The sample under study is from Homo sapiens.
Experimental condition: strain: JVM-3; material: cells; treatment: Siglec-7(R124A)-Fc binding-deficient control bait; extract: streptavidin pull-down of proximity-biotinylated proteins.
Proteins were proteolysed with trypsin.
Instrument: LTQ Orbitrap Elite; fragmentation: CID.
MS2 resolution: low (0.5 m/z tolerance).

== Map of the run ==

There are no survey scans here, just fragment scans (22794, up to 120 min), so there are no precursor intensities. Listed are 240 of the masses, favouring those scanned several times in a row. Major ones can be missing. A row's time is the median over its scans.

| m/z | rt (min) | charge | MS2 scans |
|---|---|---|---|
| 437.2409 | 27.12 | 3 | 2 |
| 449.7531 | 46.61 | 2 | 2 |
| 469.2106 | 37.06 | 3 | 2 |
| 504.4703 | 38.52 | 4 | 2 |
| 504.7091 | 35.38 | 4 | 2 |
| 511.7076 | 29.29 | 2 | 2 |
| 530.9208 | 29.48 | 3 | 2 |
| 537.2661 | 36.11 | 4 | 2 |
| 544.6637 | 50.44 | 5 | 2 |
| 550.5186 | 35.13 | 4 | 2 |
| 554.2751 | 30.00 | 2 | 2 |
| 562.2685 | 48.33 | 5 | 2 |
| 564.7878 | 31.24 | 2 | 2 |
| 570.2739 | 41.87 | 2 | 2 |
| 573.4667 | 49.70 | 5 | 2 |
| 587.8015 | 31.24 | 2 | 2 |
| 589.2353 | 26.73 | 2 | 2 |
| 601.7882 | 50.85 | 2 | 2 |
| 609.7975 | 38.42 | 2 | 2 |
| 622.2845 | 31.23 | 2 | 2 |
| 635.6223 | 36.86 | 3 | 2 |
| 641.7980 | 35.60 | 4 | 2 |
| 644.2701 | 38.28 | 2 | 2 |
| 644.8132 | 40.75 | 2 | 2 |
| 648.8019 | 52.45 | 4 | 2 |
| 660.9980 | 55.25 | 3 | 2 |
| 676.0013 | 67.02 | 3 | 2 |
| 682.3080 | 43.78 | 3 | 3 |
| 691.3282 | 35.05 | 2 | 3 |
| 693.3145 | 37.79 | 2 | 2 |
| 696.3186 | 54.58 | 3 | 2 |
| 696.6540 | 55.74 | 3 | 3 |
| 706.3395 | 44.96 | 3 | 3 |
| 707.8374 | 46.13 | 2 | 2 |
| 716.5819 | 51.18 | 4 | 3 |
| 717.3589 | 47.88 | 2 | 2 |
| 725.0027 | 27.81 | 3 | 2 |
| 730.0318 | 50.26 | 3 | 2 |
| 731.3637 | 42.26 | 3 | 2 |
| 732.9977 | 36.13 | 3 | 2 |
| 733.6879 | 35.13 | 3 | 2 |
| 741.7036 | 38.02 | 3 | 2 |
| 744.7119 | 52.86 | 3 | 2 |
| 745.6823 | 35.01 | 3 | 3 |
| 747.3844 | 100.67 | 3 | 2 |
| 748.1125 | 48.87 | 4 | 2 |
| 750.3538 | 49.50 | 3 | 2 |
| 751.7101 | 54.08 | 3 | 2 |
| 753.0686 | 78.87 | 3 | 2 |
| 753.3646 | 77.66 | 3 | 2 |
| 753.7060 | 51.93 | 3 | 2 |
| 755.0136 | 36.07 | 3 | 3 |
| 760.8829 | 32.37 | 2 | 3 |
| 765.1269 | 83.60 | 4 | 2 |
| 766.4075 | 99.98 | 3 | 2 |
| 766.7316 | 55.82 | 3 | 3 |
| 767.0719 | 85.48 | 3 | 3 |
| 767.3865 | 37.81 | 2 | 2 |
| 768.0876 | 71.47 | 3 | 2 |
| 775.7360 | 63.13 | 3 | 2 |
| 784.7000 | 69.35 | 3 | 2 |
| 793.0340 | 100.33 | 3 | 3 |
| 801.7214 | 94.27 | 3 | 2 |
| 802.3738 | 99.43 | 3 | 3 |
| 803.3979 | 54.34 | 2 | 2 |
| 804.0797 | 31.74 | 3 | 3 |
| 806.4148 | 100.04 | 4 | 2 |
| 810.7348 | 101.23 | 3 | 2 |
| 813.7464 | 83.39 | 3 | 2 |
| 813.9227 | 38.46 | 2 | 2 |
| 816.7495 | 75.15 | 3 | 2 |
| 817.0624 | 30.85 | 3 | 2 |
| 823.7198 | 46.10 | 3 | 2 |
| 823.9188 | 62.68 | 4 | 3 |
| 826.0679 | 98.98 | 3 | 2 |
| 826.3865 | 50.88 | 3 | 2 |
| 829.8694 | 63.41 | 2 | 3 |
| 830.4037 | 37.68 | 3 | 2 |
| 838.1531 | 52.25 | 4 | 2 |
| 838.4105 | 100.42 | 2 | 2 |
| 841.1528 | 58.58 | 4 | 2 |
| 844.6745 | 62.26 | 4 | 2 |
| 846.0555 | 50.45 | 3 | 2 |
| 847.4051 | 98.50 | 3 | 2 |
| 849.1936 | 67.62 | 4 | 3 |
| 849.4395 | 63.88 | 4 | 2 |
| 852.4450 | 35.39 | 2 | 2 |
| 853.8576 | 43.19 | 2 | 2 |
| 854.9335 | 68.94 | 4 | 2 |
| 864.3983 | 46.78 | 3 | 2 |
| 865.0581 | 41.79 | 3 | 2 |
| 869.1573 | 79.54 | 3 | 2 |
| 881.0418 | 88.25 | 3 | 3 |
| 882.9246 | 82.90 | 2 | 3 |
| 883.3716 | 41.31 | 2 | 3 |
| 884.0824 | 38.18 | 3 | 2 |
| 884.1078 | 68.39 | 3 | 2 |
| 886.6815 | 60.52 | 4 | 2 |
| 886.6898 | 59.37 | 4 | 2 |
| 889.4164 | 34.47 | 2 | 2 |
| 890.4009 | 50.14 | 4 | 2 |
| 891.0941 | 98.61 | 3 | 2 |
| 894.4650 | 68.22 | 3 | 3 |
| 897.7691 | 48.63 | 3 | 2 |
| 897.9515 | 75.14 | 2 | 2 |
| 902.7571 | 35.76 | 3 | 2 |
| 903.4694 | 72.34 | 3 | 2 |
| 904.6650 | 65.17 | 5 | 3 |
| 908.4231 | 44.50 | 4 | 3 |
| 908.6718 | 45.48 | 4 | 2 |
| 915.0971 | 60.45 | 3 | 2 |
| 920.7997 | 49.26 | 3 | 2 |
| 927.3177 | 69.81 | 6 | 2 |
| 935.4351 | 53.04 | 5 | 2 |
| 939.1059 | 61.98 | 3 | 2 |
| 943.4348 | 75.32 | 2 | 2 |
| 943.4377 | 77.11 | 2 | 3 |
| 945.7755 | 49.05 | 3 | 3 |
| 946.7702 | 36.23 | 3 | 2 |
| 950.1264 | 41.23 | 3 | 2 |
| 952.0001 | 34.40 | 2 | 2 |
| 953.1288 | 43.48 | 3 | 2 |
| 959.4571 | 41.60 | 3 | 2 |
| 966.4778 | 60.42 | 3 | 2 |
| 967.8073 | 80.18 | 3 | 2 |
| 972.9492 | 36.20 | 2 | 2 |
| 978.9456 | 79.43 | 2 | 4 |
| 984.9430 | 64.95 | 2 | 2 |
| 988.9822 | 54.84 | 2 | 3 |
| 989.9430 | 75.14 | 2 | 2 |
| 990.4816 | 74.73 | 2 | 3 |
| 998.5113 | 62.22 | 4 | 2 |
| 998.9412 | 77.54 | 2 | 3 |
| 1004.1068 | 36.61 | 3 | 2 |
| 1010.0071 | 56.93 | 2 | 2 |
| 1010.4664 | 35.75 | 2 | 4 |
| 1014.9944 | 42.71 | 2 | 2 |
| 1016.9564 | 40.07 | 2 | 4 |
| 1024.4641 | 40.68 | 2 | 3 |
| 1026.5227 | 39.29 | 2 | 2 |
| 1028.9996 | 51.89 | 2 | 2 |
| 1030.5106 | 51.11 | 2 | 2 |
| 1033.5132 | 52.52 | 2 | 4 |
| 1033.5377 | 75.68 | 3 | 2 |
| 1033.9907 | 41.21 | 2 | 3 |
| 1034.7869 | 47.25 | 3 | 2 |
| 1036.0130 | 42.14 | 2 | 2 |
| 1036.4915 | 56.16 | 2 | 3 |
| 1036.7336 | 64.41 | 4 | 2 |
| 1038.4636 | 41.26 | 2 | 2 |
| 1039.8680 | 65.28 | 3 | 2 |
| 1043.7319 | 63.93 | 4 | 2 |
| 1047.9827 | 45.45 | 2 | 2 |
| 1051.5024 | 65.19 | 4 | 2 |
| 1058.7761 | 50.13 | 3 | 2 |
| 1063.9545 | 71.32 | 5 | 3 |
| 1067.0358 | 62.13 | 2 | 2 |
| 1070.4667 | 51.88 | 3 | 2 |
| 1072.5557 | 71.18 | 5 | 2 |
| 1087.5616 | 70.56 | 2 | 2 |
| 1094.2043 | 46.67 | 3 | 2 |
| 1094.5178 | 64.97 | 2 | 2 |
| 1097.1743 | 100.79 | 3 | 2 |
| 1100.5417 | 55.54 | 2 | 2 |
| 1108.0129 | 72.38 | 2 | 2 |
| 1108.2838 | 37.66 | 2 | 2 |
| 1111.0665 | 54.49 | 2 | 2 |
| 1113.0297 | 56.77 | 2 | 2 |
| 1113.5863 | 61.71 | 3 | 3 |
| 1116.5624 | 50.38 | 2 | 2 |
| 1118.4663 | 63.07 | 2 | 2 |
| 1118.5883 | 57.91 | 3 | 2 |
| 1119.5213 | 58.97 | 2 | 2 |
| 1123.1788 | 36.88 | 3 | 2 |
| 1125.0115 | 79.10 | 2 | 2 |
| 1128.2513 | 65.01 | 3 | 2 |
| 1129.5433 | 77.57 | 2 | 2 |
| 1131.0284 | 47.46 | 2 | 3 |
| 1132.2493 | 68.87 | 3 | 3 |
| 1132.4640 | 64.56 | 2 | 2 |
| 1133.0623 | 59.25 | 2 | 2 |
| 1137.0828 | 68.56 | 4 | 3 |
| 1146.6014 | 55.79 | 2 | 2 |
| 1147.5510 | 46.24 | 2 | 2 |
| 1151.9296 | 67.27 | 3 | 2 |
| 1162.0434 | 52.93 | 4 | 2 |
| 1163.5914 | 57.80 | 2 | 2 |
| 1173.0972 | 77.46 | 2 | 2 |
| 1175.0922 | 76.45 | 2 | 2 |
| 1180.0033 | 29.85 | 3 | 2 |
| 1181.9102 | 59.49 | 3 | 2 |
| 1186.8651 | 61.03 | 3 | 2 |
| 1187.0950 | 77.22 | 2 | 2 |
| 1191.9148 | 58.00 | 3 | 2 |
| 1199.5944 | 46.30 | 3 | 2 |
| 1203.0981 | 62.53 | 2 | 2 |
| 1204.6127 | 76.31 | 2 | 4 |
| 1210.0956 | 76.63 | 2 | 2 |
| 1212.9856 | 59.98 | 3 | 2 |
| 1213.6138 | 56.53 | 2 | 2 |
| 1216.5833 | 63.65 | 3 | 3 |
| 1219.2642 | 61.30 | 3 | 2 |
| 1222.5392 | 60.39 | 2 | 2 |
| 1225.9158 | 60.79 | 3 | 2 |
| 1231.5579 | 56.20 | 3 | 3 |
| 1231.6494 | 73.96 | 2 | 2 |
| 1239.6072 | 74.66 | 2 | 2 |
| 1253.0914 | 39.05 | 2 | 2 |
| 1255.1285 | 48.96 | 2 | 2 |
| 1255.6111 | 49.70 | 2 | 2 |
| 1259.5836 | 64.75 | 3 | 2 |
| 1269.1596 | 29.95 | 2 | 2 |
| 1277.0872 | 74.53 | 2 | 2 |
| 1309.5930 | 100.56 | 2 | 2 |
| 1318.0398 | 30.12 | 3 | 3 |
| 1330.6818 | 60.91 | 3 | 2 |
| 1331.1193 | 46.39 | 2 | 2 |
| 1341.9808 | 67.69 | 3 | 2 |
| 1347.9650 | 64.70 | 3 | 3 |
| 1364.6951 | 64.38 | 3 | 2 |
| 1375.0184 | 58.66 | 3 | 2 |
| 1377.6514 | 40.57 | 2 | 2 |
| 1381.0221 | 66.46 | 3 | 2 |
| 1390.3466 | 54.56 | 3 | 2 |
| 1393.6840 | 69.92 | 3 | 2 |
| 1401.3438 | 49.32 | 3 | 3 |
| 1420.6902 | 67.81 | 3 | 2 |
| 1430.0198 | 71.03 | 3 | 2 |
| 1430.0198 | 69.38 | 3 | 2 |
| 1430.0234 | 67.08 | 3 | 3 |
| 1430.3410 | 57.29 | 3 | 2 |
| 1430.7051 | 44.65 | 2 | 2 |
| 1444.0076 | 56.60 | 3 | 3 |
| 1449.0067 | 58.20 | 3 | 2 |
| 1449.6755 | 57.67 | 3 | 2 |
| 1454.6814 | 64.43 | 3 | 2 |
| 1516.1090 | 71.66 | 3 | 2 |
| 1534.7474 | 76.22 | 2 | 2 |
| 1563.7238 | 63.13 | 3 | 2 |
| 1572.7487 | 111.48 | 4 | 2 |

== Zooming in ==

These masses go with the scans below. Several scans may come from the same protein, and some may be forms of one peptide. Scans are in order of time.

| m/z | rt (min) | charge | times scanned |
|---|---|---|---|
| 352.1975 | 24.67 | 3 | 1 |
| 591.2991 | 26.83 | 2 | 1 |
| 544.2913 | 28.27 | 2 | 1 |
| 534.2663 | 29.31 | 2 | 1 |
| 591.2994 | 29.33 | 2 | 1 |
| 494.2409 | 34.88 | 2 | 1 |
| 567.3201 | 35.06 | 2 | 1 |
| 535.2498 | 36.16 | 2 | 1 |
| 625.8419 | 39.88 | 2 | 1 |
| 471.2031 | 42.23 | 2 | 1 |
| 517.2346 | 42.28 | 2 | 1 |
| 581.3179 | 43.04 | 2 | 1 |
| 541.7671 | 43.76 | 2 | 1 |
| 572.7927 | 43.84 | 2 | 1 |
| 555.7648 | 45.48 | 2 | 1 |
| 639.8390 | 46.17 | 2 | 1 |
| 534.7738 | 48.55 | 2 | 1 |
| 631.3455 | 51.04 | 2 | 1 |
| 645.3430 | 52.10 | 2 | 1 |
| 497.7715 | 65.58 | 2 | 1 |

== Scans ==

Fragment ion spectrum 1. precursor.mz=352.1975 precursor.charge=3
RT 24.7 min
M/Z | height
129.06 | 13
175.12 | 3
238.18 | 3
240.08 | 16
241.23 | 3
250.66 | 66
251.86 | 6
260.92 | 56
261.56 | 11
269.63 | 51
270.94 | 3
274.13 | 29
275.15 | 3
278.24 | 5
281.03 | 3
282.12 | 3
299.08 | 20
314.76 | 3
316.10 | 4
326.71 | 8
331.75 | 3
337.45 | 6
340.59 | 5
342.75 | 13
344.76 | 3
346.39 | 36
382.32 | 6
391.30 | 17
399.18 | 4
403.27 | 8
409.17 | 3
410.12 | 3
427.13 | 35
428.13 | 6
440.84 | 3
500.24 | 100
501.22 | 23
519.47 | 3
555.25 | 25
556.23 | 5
Assignments: y1+ (175.12), y2+ (274.13), y3+ (403.27), y4+ (500.24), y4++ (250.66), y5++ (314.76), b2+ (299.08), b3+ (427.13), b4+ (555.25), b4++ (278.24), b5++ (326.71), b6++ (391.30), b7++ (440.84), b2-NH3+ (282.12), b3-H2O+ (409.17), b3-NH3+ (410.12), a3+ (399.18), b4-H2O++ or b4-NH3++ (269.63), p-H2O+++ (346.39), b3+ 13C (428.13), y4+ 13C (501.22), b4+ 13C (556.23)
Rank 1: [Formyl]-RNQKPEVR
Confidence: probable, 85%
Next best: anything else [outside chance, 15%]
Source protein: Large ribosomal subunit protein eL24 (RPL24, P83731)

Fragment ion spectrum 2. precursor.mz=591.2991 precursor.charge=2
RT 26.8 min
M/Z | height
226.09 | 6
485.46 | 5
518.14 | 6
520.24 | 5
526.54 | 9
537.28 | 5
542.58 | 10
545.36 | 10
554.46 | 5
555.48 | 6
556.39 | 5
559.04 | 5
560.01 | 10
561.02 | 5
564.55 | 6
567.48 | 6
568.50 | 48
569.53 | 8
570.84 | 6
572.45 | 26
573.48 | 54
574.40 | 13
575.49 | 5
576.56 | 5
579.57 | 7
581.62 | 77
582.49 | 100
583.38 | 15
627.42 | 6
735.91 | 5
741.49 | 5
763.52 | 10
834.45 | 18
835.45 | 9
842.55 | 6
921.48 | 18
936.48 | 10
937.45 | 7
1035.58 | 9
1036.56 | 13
Assignments: b6+ (763.52), b7+ (834.45), b8+ (921.48), b9+ (1035.58), p-H2O++ (582.49), b7+ 13C (835.45)
Rank 1: RLS[Formyl]YNTASNK
Confidence: outside chance, 25%
Next best: RLSYNT[Formyl]ASNK [outside chance, 15%]; [Formyl]-RLSYNTASNK [outside chance, 15%]; anything else [uncertain, 45%]
The fragments leave the site open.
Source protein: Large ribosomal subunit protein eL34 (RPL34, P49207), if the peptide is right

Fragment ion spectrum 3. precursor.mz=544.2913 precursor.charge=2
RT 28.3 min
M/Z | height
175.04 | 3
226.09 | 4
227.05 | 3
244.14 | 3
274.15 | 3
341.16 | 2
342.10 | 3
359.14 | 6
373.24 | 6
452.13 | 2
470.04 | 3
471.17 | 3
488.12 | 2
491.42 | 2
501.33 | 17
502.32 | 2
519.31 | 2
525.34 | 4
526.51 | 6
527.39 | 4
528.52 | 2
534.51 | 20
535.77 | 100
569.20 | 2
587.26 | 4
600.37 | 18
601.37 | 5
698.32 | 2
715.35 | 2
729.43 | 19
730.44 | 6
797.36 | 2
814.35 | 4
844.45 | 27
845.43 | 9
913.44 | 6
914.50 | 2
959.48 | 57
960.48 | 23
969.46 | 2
Assignments: y1+ (175.04), y2+ (274.15), y3+ (373.24), y4+ (501.33), y5+ (600.37), y6+ (729.43), y7+ (844.45), y8+ (959.48), b2+ (244.14), b3+ (359.14), b4+ (488.12), b5+ (587.26), b6+ (715.35), b7+ (814.35), b8+ (913.44), b2-H2O+ (226.09), b3-H2O+ (341.16), b3-NH3+ (342.10), b4-NH3+ (471.17), b5-H2O+ (569.20), b6-NH3+ (698.32), b7-NH3+ (797.36), p-H2O++ (535.77), y4+ 13C (502.32), y5+ 13C (601.37), y6+ 13C (730.44), y7+ 13C (845.43), b8+ 13C (914.50), y8+ 13C (960.48)
Rank 1: KDDEVQVVR
Confidence: secure, 99%
Source protein: Large ribosomal subunit protein uL24 (RPL26, P61254) (or a close relative)

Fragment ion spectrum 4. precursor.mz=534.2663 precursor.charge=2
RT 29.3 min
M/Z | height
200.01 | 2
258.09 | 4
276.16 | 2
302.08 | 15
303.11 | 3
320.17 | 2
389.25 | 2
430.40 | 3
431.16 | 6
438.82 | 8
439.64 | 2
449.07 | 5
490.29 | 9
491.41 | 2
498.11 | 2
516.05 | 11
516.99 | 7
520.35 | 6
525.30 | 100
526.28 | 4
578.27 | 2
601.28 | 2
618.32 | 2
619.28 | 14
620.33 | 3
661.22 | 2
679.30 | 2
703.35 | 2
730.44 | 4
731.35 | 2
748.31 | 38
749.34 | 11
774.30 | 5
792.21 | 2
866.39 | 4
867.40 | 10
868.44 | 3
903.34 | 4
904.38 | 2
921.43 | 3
Assignments: y2+ (276.16), y3+ (389.25), y4+ (490.29), y5+ (619.28), y6+ (748.31), y7++ (438.82), b2+ (320.17), b3+ (449.07), b4+ (578.27), b5+ (679.30), b6+ (792.21), b7+ (921.43), y2-H2O+ (258.09), y5-H2O+ (601.28), y6-H2O+ (730.44), b2-H2O+ (302.08), b3-H2O+ (431.16), b5-H2O+ (661.22), b6-H2O+ (774.30), b7-H2O+ (903.34), p-H2O++ (525.30), y4+ 13C (491.41), y5+ 13C (620.33), y6+ 13C (749.34)
Rank 1: [Formyl]-YKEETIEK
Confidence: probable, 85%
Next best: anything else [outside chance, 15%]
Source protein: Large ribosomal subunit protein uL24 (RPL26, P61254)

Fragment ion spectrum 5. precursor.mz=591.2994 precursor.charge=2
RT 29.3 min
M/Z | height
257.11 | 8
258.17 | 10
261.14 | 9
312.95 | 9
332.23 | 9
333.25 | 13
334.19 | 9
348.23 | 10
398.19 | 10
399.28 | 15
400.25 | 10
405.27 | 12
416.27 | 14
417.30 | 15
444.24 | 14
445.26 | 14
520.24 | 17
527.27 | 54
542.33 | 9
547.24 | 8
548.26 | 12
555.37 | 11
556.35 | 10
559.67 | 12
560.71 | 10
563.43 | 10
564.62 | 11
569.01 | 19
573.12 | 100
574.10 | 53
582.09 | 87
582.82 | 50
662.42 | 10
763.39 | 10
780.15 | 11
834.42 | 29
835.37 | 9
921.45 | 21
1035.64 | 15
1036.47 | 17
Assignments: y2+ (261.14), y3+ (348.23), y5+ (520.24), y7++ (399.28), b4+ (548.26), b5+ (662.42), b6+ (763.39), b7+ (834.42), b8+ (921.45), p-H2O++ (582.09), b7+ 13C (835.37)
Rank 1: RLS[Formyl]YNTASNK
Confidence: uncertain, 40%
Next best: [Formyl]-RLSYNTASNK [outside chance, 30%]; RLSYNT[Formyl]ASNK [outside chance, 10%]; anything else [outside chance, 20%]
The fragments leave the site open.
Source protein: Large ribosomal subunit protein eL34 (RPL34, P49207), if the peptide is right

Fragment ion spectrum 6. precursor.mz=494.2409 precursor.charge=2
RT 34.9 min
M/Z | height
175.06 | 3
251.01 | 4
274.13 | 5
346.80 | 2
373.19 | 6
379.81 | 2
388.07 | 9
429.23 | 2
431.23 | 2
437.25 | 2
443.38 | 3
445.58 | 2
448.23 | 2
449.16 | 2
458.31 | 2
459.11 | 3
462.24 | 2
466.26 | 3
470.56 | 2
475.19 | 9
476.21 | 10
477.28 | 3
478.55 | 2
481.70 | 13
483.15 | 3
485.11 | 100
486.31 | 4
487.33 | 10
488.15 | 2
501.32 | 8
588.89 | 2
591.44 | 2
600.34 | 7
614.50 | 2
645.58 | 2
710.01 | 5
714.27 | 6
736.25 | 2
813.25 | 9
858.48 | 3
Relative to scan 3, the neutral mass is about 100.10 Da lighter. The peaks in common include scan 3's y1+, y2+, y3+, y4+ and y5+. Shifted by that mass: that scan's b4+ to 388.07 (b3+ here), b5+ to 487.33 (b4+ here), b7+ to 714.27 (b6+ here), b8+ to 813.25 (b7+ here).
Assignments: y1+ (175.06), y2+ (274.13), y3+ (373.19), y4+ (501.32), y5+ (600.34), b3+ (388.07), b4+ (487.33), b6+ (714.27), b7+ (813.25), a4+ (459.11), p-H2O++ (485.11), b4+ 13C (488.15)
Rank 1: [Formyl]-DDEVQVVR
Confidence: probable, 85%
Next best: anything else [outside chance, 15%]
Source protein: Large ribosomal subunit protein uL24 (RPL26, P61254) (or a close relative)

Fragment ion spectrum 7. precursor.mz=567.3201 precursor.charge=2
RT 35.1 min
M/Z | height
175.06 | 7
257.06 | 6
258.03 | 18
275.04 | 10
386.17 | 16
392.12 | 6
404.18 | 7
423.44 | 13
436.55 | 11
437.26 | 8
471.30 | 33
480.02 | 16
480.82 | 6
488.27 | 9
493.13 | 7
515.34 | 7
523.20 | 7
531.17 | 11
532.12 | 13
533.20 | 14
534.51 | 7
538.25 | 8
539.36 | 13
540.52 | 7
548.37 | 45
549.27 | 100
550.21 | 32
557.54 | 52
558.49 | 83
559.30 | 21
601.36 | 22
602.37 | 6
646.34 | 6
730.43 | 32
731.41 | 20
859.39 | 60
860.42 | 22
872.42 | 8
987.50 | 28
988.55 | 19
Assignments: y2+ (275.04), y3+ (404.18), y4+ (533.20), y5+ (646.34), b4+ (488.27), b5+ (601.36), b6+ (730.43), b7+ (859.39), b8+ (987.50), y2-H2O+ (257.06), y3-H2O+ (386.17), y4-H2O+ (515.34), y2-NH3+ or y4-H2O++ (258.03), p-H2O++ (558.49), b5+ 13C (602.37), b7+ 13C (860.42), b8+ 13C (988.55)
Rank 1: RAFLIEEQK
Confidence: secure, 99%
Source protein: Large ribosomal subunit protein eL34 (RPL34, P49207)

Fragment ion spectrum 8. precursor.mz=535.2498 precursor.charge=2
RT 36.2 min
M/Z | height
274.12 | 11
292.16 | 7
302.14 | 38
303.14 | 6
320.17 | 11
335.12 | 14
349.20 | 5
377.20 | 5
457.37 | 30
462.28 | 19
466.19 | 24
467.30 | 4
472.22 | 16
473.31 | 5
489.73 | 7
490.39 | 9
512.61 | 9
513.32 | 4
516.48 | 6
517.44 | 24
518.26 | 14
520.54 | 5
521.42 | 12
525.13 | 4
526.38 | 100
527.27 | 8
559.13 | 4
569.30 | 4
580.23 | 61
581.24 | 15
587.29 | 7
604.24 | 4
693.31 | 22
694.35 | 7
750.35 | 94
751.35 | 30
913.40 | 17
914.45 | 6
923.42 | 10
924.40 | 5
Assignments: y2+ (335.12), y3+ (466.19), y4+ (580.23), y5+ (693.31), y6+ (750.35), y7+ (913.40), y7++ (457.37), b2+ (320.17), b3+ (377.20), b4+ (490.39), b5+ (604.24), b2-H2O+ (302.14), b4-H2O+ (472.22), b5-NH3+ (587.29), a2+ (292.16), a3+ (349.20), a4+ (462.28), p-H2O++ (526.38), y3+ 13C (467.30), y4+ 13C (581.24), y5+ 13C (694.35), y6+ 13C (751.35), y7+ 13C (914.45)
Rank 1: [Formyl]-KYGLNMC[Carbamidomethyl]R
Confidence: favoured, 80%
Next best: K[Formyl]YGLNMC[Carbamidomethyl]R [outside chance, 10%]
The fragments leave the site open.
Source protein: Small ribosomal subunit protein uS14 (RPS29, P62273)

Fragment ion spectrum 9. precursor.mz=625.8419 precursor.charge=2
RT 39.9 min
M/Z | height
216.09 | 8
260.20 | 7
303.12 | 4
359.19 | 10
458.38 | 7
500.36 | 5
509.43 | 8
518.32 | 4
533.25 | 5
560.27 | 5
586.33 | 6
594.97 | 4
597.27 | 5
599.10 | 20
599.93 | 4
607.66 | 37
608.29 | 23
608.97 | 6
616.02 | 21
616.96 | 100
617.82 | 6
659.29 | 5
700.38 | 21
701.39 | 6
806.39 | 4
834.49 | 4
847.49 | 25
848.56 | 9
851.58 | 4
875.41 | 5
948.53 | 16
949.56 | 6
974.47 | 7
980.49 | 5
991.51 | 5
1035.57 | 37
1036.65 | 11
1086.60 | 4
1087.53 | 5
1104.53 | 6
Assignments: y2+ (260.20), y3+ (359.19), y4+ (458.38), y5+ (586.33), y6+ (700.38), y7+ (847.49), y8+ (948.53), y9+ (1035.57), y9++ (518.32), b2+ (216.09), b3+ (303.12), b9+ (991.51), b10+ (1104.53), b5-H2O+ (533.25), b8-NH3+ (875.41), b9-NH3+ (974.47), b10-H2O+ (1086.60), b10-NH3+ (1087.53), p-H2O++ (616.96), y6+ 13C (701.39), y7+ 13C (848.56), y8+ 13C (949.56), y9+ 13C (1036.65)
Rank 1: TNSTFNQVVLK
Confidence: secure, 99%
Source protein: Large ribosomal subunit protein eL18 (RPL18, Q07020)

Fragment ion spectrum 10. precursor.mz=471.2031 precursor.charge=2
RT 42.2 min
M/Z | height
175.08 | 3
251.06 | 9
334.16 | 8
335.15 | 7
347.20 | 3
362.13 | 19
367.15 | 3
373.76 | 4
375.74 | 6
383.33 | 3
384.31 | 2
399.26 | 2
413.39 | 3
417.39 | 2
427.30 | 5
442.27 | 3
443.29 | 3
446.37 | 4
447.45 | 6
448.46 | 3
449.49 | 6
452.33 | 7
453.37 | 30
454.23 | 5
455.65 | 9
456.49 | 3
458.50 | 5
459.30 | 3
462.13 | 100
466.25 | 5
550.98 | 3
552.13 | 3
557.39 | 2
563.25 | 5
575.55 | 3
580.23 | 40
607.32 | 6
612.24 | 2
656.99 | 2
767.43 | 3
Assignments: y1+ (175.08), y2+ (335.15), y3+ (466.25), y4+ (580.23), y5++ (347.20), y6++ (375.74), b3+ (362.13), b5+ (607.32), b6+ (767.43), y4-NH3+ (563.25), a3+ (334.16), p-H2O++ (462.13)
Rank 1: [Formyl]-YGLNMC[Carbamidomethyl]R
Confidence: probable, 90%
Source protein: Small ribosomal subunit protein uS14 (RPS29, P62273)

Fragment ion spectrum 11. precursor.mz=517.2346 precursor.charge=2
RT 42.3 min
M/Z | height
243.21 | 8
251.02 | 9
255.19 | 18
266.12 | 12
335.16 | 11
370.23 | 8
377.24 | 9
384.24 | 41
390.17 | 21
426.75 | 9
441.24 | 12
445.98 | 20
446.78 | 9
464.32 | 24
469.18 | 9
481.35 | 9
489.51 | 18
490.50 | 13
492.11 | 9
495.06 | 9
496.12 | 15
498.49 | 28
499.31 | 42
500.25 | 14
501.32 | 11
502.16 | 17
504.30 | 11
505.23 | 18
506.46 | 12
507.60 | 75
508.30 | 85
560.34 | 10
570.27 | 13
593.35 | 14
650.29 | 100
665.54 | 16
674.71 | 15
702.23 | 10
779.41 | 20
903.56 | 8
Assignments: y2+ (335.16), y3+ (464.32), y4+ (593.35), y5+ (650.29), y6+ (779.41), y6++ (390.17), b2+ (255.19), b3+ (384.24), b4+ (441.24), b5+ (570.27), p-H2O++ (508.30)
Rank 1: [Formyl]-LLEGEEC[Carbamidomethyl]R
Confidence: probable, 90%
Source protein: Keratin, type II cytoskeletal 2 epidermal (KRT2, P35908) (or a close relative), a common contaminant

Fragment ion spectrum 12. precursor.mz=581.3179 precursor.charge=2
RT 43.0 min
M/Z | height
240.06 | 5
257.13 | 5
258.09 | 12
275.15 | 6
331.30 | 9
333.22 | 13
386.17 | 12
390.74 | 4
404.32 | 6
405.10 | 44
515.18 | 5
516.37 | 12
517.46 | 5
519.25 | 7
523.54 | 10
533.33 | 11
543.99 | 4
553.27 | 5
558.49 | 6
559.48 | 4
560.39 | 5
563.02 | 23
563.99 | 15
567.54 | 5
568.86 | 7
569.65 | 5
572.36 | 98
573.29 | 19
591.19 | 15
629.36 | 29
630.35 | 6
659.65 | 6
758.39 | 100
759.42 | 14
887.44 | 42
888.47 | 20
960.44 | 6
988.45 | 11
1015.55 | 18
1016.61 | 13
Compared with scan 7, the neutral mass is about 28.00 Da heavier. Recurring here: that scan's y2+, y3+ and y4+. Moved by the same mass: scan 7's b4+ to 516.37, b5+ to 629.36, b6+ to 758.39, b7+ to 887.44, b8+ to 1015.55.
Assignments: y2+ (275.15), y3+ (404.32), y4+ (533.33), y6+ (759.42), b4+ (516.37), b5+ (629.36), b6+ (758.39), b7+ (887.44), b8+ (1015.55), y2-H2O+ (257.13), y4-H2O+ (515.18), y8-NH3+ (960.44), y2-NH3+ or y4-H2O++ (258.09), b3-NH3+ or y3-H2O+ (386.17), p-H2O++ (572.36), b4+ 13C (517.46), b5+ 13C (630.35), b8+ 13C (1016.61)
Rank 1: [Formyl]-RAFLIEEQK
Confidence: favoured, 80%
Next best: anything else [outside chance, 20%]
Source protein: Large ribosomal subunit protein eL34 (RPL34, P49207), if the peptide is right

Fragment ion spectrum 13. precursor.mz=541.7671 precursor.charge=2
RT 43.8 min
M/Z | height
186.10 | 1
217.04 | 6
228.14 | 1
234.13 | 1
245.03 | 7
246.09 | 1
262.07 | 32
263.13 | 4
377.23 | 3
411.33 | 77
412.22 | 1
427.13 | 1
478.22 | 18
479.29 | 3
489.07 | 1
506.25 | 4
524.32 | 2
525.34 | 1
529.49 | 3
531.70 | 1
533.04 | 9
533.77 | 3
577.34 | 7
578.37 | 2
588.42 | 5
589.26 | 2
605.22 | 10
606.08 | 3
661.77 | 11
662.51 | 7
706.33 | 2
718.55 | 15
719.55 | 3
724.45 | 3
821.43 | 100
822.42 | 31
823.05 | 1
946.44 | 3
Assignments: y3+ (377.23), y4+ (478.22), y6+ (724.45), y7+ (821.43), y7++ (411.33), b2+ (262.07), b4+ (506.25), b5+ (605.22), b2-NH3+ (245.03), b5-NH3+ (588.42), a2+ (234.13), p-H2O++ (533.04), y4+ 13C (479.29), b5-NH3+ 13C (589.26), b5+ 13C (606.08), y7+ 13C (822.42)
Rank 1: FNPFVTSDR
Confidence: secure, 99%
Source protein: Large ribosomal subunit protein uL24 (RPL26, P61254) (or a close relative)

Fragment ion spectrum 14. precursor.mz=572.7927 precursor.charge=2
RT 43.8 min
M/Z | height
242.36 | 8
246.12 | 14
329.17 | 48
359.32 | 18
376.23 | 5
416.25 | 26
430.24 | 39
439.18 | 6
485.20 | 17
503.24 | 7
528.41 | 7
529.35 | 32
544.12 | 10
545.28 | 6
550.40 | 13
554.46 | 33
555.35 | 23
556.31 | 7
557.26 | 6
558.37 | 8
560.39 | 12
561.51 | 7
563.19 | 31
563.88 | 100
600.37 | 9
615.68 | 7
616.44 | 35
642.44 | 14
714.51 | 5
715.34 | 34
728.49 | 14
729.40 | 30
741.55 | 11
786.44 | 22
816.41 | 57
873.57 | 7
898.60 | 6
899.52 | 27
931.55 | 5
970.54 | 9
Assignments: y3+ (329.17), y4+ (416.25), y5+ (529.35), y6+ (642.44), y7+ (741.55), y9+ (899.52), b2+ (246.12), b5+ (503.24), b6+ (616.44), b7+ (729.40), b8+ (816.41), b9+ (873.57), b10+ (970.54), b5-H2O+ (485.20), a4+ (376.23), p-H2O++ (563.88)
Rank 1: [Formyl]-GC[Carbamidomethyl]GTVLLSGPR
Confidence: probable, 90%
Source protein: Large ribosomal subunit protein eL18 (RPL18, Q07020)

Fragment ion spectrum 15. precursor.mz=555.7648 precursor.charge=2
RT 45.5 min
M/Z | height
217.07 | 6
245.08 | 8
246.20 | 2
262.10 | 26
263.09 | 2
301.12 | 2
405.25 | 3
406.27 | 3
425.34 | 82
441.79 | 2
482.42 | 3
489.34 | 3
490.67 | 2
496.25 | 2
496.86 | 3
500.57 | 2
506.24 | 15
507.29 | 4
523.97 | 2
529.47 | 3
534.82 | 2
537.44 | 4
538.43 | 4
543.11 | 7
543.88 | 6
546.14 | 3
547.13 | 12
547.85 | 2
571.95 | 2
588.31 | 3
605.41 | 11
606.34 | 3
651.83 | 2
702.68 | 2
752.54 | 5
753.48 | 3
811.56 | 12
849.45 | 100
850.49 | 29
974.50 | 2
Relative to scan 13, this peptide measures about 28.00 Da heavier. Recurring here: scan 13's b2+. Moved by the same mass, divided by the ion's charge: scan 13's y3+ to 405.25, y6+ to 752.54, y7+ to 849.45, y7++ to 425.34.
Assignments: y3+ (405.25), y6+ (752.54), y7+ (849.45), y7++ (425.34), y8++ (482.42), b2+ (262.10), b2-NH3+ (245.08), y4+ or b4+ (506.24), y5+ or b5+ (605.41), p-H2O++ (547.13), y6+ 13C (753.48), y7+ 13C (850.49)
Rank 1: FNPFVTS[Formyl]DR
Confidence: favoured, 75%
Next best: FNPFVT[Formyl]SDR [outside chance, 5%]; anything else [outside chance, 20%]
The fragments leave the site open.
Source protein: Large ribosomal subunit protein uL24 (RPL26, P61254) (or a close relative), if the peptide is right

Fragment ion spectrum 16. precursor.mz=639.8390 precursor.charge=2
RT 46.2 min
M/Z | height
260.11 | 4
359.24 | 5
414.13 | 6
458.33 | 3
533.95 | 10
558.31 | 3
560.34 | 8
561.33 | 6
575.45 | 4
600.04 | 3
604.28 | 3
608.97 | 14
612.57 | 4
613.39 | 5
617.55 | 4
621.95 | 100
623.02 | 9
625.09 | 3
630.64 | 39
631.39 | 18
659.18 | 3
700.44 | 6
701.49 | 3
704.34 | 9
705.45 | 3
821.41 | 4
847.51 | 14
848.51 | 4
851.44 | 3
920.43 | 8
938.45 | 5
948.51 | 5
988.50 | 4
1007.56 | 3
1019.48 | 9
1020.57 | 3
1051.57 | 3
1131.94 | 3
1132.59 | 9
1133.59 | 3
Relative to scan 9, this peptide measures about 27.99 Da heavier. Recurring here: that scan's y2+, y3+, y4+, y6+, y7+ and y8+. Moved by the same mass: scan 9's b9+ to 1019.48, b10+ to 1132.59.
Assignments: y2+ (260.11), y3+ (359.24), y4+ (458.33), y6+ (700.44), y7+ (847.51), y8+ (948.51), y10++ (575.45), b7+ (821.41), b8+ (920.43), b9+ (1019.48), b10+ (1132.59), b4-H2O+ (414.13), p-H2O++ (630.64), y6+ 13C (701.49), y7+ 13C (848.51), b9+ 13C (1020.57), b10+ 13C (1133.59)
Rank 1: [Formyl]-TNSTFNQVVLK
Confidence: probable, 85%
Next best: anything else [outside chance, 15%]
Source protein: Large ribosomal subunit protein eL18 (RPL18, Q07020)

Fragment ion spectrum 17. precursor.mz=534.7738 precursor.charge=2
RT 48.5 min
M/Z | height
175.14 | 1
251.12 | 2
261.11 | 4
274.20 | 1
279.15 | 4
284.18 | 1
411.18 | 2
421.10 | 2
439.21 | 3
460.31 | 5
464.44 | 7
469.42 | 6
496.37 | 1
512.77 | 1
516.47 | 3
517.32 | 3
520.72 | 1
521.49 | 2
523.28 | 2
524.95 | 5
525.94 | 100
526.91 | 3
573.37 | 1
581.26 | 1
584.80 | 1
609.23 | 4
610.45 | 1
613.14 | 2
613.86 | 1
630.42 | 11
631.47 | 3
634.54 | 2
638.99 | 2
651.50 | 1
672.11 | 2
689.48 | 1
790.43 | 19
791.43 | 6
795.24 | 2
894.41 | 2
Assignments: y1+ (175.14), y2+ (274.20), y3+ (460.31), y5+ (630.42), y6+ (790.43), y7++ (464.44), b2+ (279.15), b3+ (439.21), b5+ (609.23), b7+ (894.41), b2-H2O+ (261.11), a2+ (251.12), p-H2O++ (525.94), y5+ 13C (631.47), y6+ 13C (791.43)
Rank 1: [Formyl]-LHC[Carbamidomethyl]GLWVR
Confidence: probable, 90%
Source protein: Large ribosomal subunit protein bL35m (MRPL35, Q9NZE8)

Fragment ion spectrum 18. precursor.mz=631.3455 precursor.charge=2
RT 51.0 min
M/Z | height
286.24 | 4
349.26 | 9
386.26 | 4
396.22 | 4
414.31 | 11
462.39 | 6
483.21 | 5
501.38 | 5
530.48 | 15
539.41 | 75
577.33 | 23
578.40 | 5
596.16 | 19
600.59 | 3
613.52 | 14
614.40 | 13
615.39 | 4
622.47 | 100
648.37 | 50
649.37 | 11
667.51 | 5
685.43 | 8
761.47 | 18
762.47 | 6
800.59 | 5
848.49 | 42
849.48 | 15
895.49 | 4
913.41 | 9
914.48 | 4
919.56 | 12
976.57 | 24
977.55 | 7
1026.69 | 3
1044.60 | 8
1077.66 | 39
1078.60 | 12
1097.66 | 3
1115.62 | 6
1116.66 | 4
Assignments: y3+ (349.26), y4+ (462.39), y5+ (577.33), y6+ (648.37), y7+ (761.47), y8+ (848.49), y9+ (919.56), y10+ (976.57), y11+ (1077.66), y11++ (539.41), y12++ (596.16), b3+ (286.24), b5+ (414.31), b6+ (501.38), b7+ (614.40), b8+ (685.43), b9+ (800.59), b10+ (913.41), b11+ (1044.60), b12+ (1115.62), y11-H2O++ (530.48), b5-H2O+ (396.22), b6-H2O+ (483.21), b8-H2O+ (667.51), b10-H2O+ (895.49), b11-H2O+ (1026.69), b12-H2O+ (1097.66), a5+ (386.26), p-H2O++ (622.47), y5+ 13C (578.40), b7+ 13C (615.39), y6+ 13C (649.37), y7+ 13C (762.47), y8+ 13C (849.48), b10+ 13C (914.48), y10+ 13C (977.55), y11+ 13C (1078.60), b12+ 13C (1116.66)
Rank 1: AITGASLADIMAK
Confidence: secure, 99%
Source protein: Large ribosomal subunit protein eL24 (RPL24, P83731)

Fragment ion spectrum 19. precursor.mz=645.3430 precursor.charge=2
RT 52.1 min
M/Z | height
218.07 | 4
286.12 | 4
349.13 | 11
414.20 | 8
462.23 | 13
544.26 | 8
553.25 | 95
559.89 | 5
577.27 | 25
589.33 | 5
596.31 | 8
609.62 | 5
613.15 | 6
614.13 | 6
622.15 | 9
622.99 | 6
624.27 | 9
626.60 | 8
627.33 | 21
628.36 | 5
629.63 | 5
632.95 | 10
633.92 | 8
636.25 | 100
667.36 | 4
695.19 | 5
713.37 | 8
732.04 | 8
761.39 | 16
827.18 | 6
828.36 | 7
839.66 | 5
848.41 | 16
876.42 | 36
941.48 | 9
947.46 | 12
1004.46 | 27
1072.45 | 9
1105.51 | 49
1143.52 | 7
Compared with scan 18, this peptide measures about 27.99 Da heavier. The peaks in common include scan 18's b3+, b5+, y3+, y4+, y5+ and y7+. Shifted by that mass: that scan's b8+ to 713.37, b9+ to 828.36, b10+ to 941.48, b11+ to 1072.45, b12+ to 1143.52.
Assignments: y2+ (218.07), y3+ (349.13), y4+ (462.23), y5+ (577.27), y7+ (761.39), y8+ (876.42), y9+ (947.46), y10+ (1004.46), y11+ (1105.51), y11++ (553.25), b3+ (286.12), b5+ (414.20), b8+ (713.37), b9+ (828.36), b10+ (941.48), b11+ (1072.45), b12+ (1143.52), y11-H2O++ (544.26), b7-H2O+ (624.27), b8-H2O+ (695.19), p-H2O++ (636.25)
Rank 1: AITGAS[Formyl]LADIMAK
Confidence: probable, 90%
Source protein: Large ribosomal subunit protein eL24 (RPL24, P83731)

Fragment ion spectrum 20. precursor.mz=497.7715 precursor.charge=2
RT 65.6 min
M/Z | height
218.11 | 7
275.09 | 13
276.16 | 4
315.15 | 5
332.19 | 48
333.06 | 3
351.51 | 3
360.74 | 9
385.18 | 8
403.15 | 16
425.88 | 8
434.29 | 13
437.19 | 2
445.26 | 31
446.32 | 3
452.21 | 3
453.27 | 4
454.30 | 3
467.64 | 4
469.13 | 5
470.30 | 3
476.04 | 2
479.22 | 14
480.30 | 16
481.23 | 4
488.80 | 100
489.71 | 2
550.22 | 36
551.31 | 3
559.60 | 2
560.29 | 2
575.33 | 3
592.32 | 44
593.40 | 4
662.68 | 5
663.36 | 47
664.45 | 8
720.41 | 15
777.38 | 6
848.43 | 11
Assignments: y2+ (218.11), y3+ (332.19), y4+ (445.26), y5+ (592.32), y6+ (720.41), y6++ (360.74), y7++ (434.29), b2+ (275.09), b3+ (403.15), b4+ (550.22), b5+ (663.36), b6+ (777.38), b7+ (848.43), y3-NH3+ (315.15), y5-NH3+ (575.33), b3-H2O+ (385.18), p-H2O++ (488.80), y4+ 13C (446.32), b4+ 13C (551.31), y5+ 13C (593.40), b5+ 13C (664.45)
Rank 1: [Formyl]-VFQFLNAK
Confidence: probable, 90%
Source protein: Large ribosomal subunit protein eL24 (RPL24, P83731)

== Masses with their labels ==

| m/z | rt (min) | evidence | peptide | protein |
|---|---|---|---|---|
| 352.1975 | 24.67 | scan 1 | [Formyl]-RNQKPEVR | RPL24 |
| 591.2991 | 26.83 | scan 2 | RLS[Formyl]YNTASNK (only a guess) | RPL34, if the peptide is right |
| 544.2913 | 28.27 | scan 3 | KDDEVQVVR | RPL26 (or a close relative) |
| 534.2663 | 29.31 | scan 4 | [Formyl]-YKEETIEK | RPL26 |
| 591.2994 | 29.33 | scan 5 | RLS[Formyl]YNTASNK (only a guess) | RPL34, if the peptide is right |
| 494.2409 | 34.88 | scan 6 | [Formyl]-DDEVQVVR | RPL26 (or a close relative) |
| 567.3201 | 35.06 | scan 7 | RAFLIEEQK | RPL34 |
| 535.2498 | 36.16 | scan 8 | [Formyl]-KYGLNMC[Carbamidomethyl]R (site uncertain) | RPS29 |
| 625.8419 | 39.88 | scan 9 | TNSTFNQVVLK | RPL18 |
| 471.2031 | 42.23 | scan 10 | [Formyl]-YGLNMC[Carbamidomethyl]R | RPS29 |
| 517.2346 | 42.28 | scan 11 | [Formyl]-LLEGEEC[Carbamidomethyl]R | KRT2 (or a close relative), a contaminant |
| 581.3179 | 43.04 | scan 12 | [Formyl]-RAFLIEEQK (uncertain) | RPL34, if the peptide is right |
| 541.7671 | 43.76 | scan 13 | FNPFVTSDR | RPL26 (or a close relative) |
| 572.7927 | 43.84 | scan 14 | [Formyl]-GC[Carbamidomethyl]GTVLLSGPR | RPL18 |
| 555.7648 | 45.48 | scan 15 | FNPFVTS[Formyl]DR (uncertain) | RPL26 (or a close relative), if the peptide is right |
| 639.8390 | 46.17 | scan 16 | [Formyl]-TNSTFNQVVLK | RPL18 |
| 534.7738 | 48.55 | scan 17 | [Formyl]-LHC[Carbamidomethyl]GLWVR | MRPL35 |
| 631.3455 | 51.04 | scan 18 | AITGASLADIMAK | RPL24 |
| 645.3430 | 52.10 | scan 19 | AITGAS[Formyl]LADIMAK | RPL24 |
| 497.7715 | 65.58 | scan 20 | [Formyl]-VFQFLNAK | RPL24 |

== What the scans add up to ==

- Scans 1, 18, 19 and 20: 3 peptides of Large ribosomal subunit protein eL24 (RPL24, P83731). These scans cover residues 28-35 and 81-101 of its 157 residues.
- Scans 3, 4, 6 and 13: 4 peptides of Large ribosomal subunit protein uL24 (RPL26, P61254). These scans cover residues 3-11, 51-59 and 135-142 of its 145 residues. 3 of the peptides could also come from a close relative. Scan 15 may belong here too.
- Scans 8 and 10: 2 peptides of Small ribosomal subunit protein uS14 (RPS29, P62273). These scans cover residues 33-40 of its 56 residues.
- Scans 9, 14 and 16: 2 peptides of Large ribosomal subunit protein eL18 (RPL18, Q07020). These scans cover residues 39-49 and 133-143 of its 188 residues.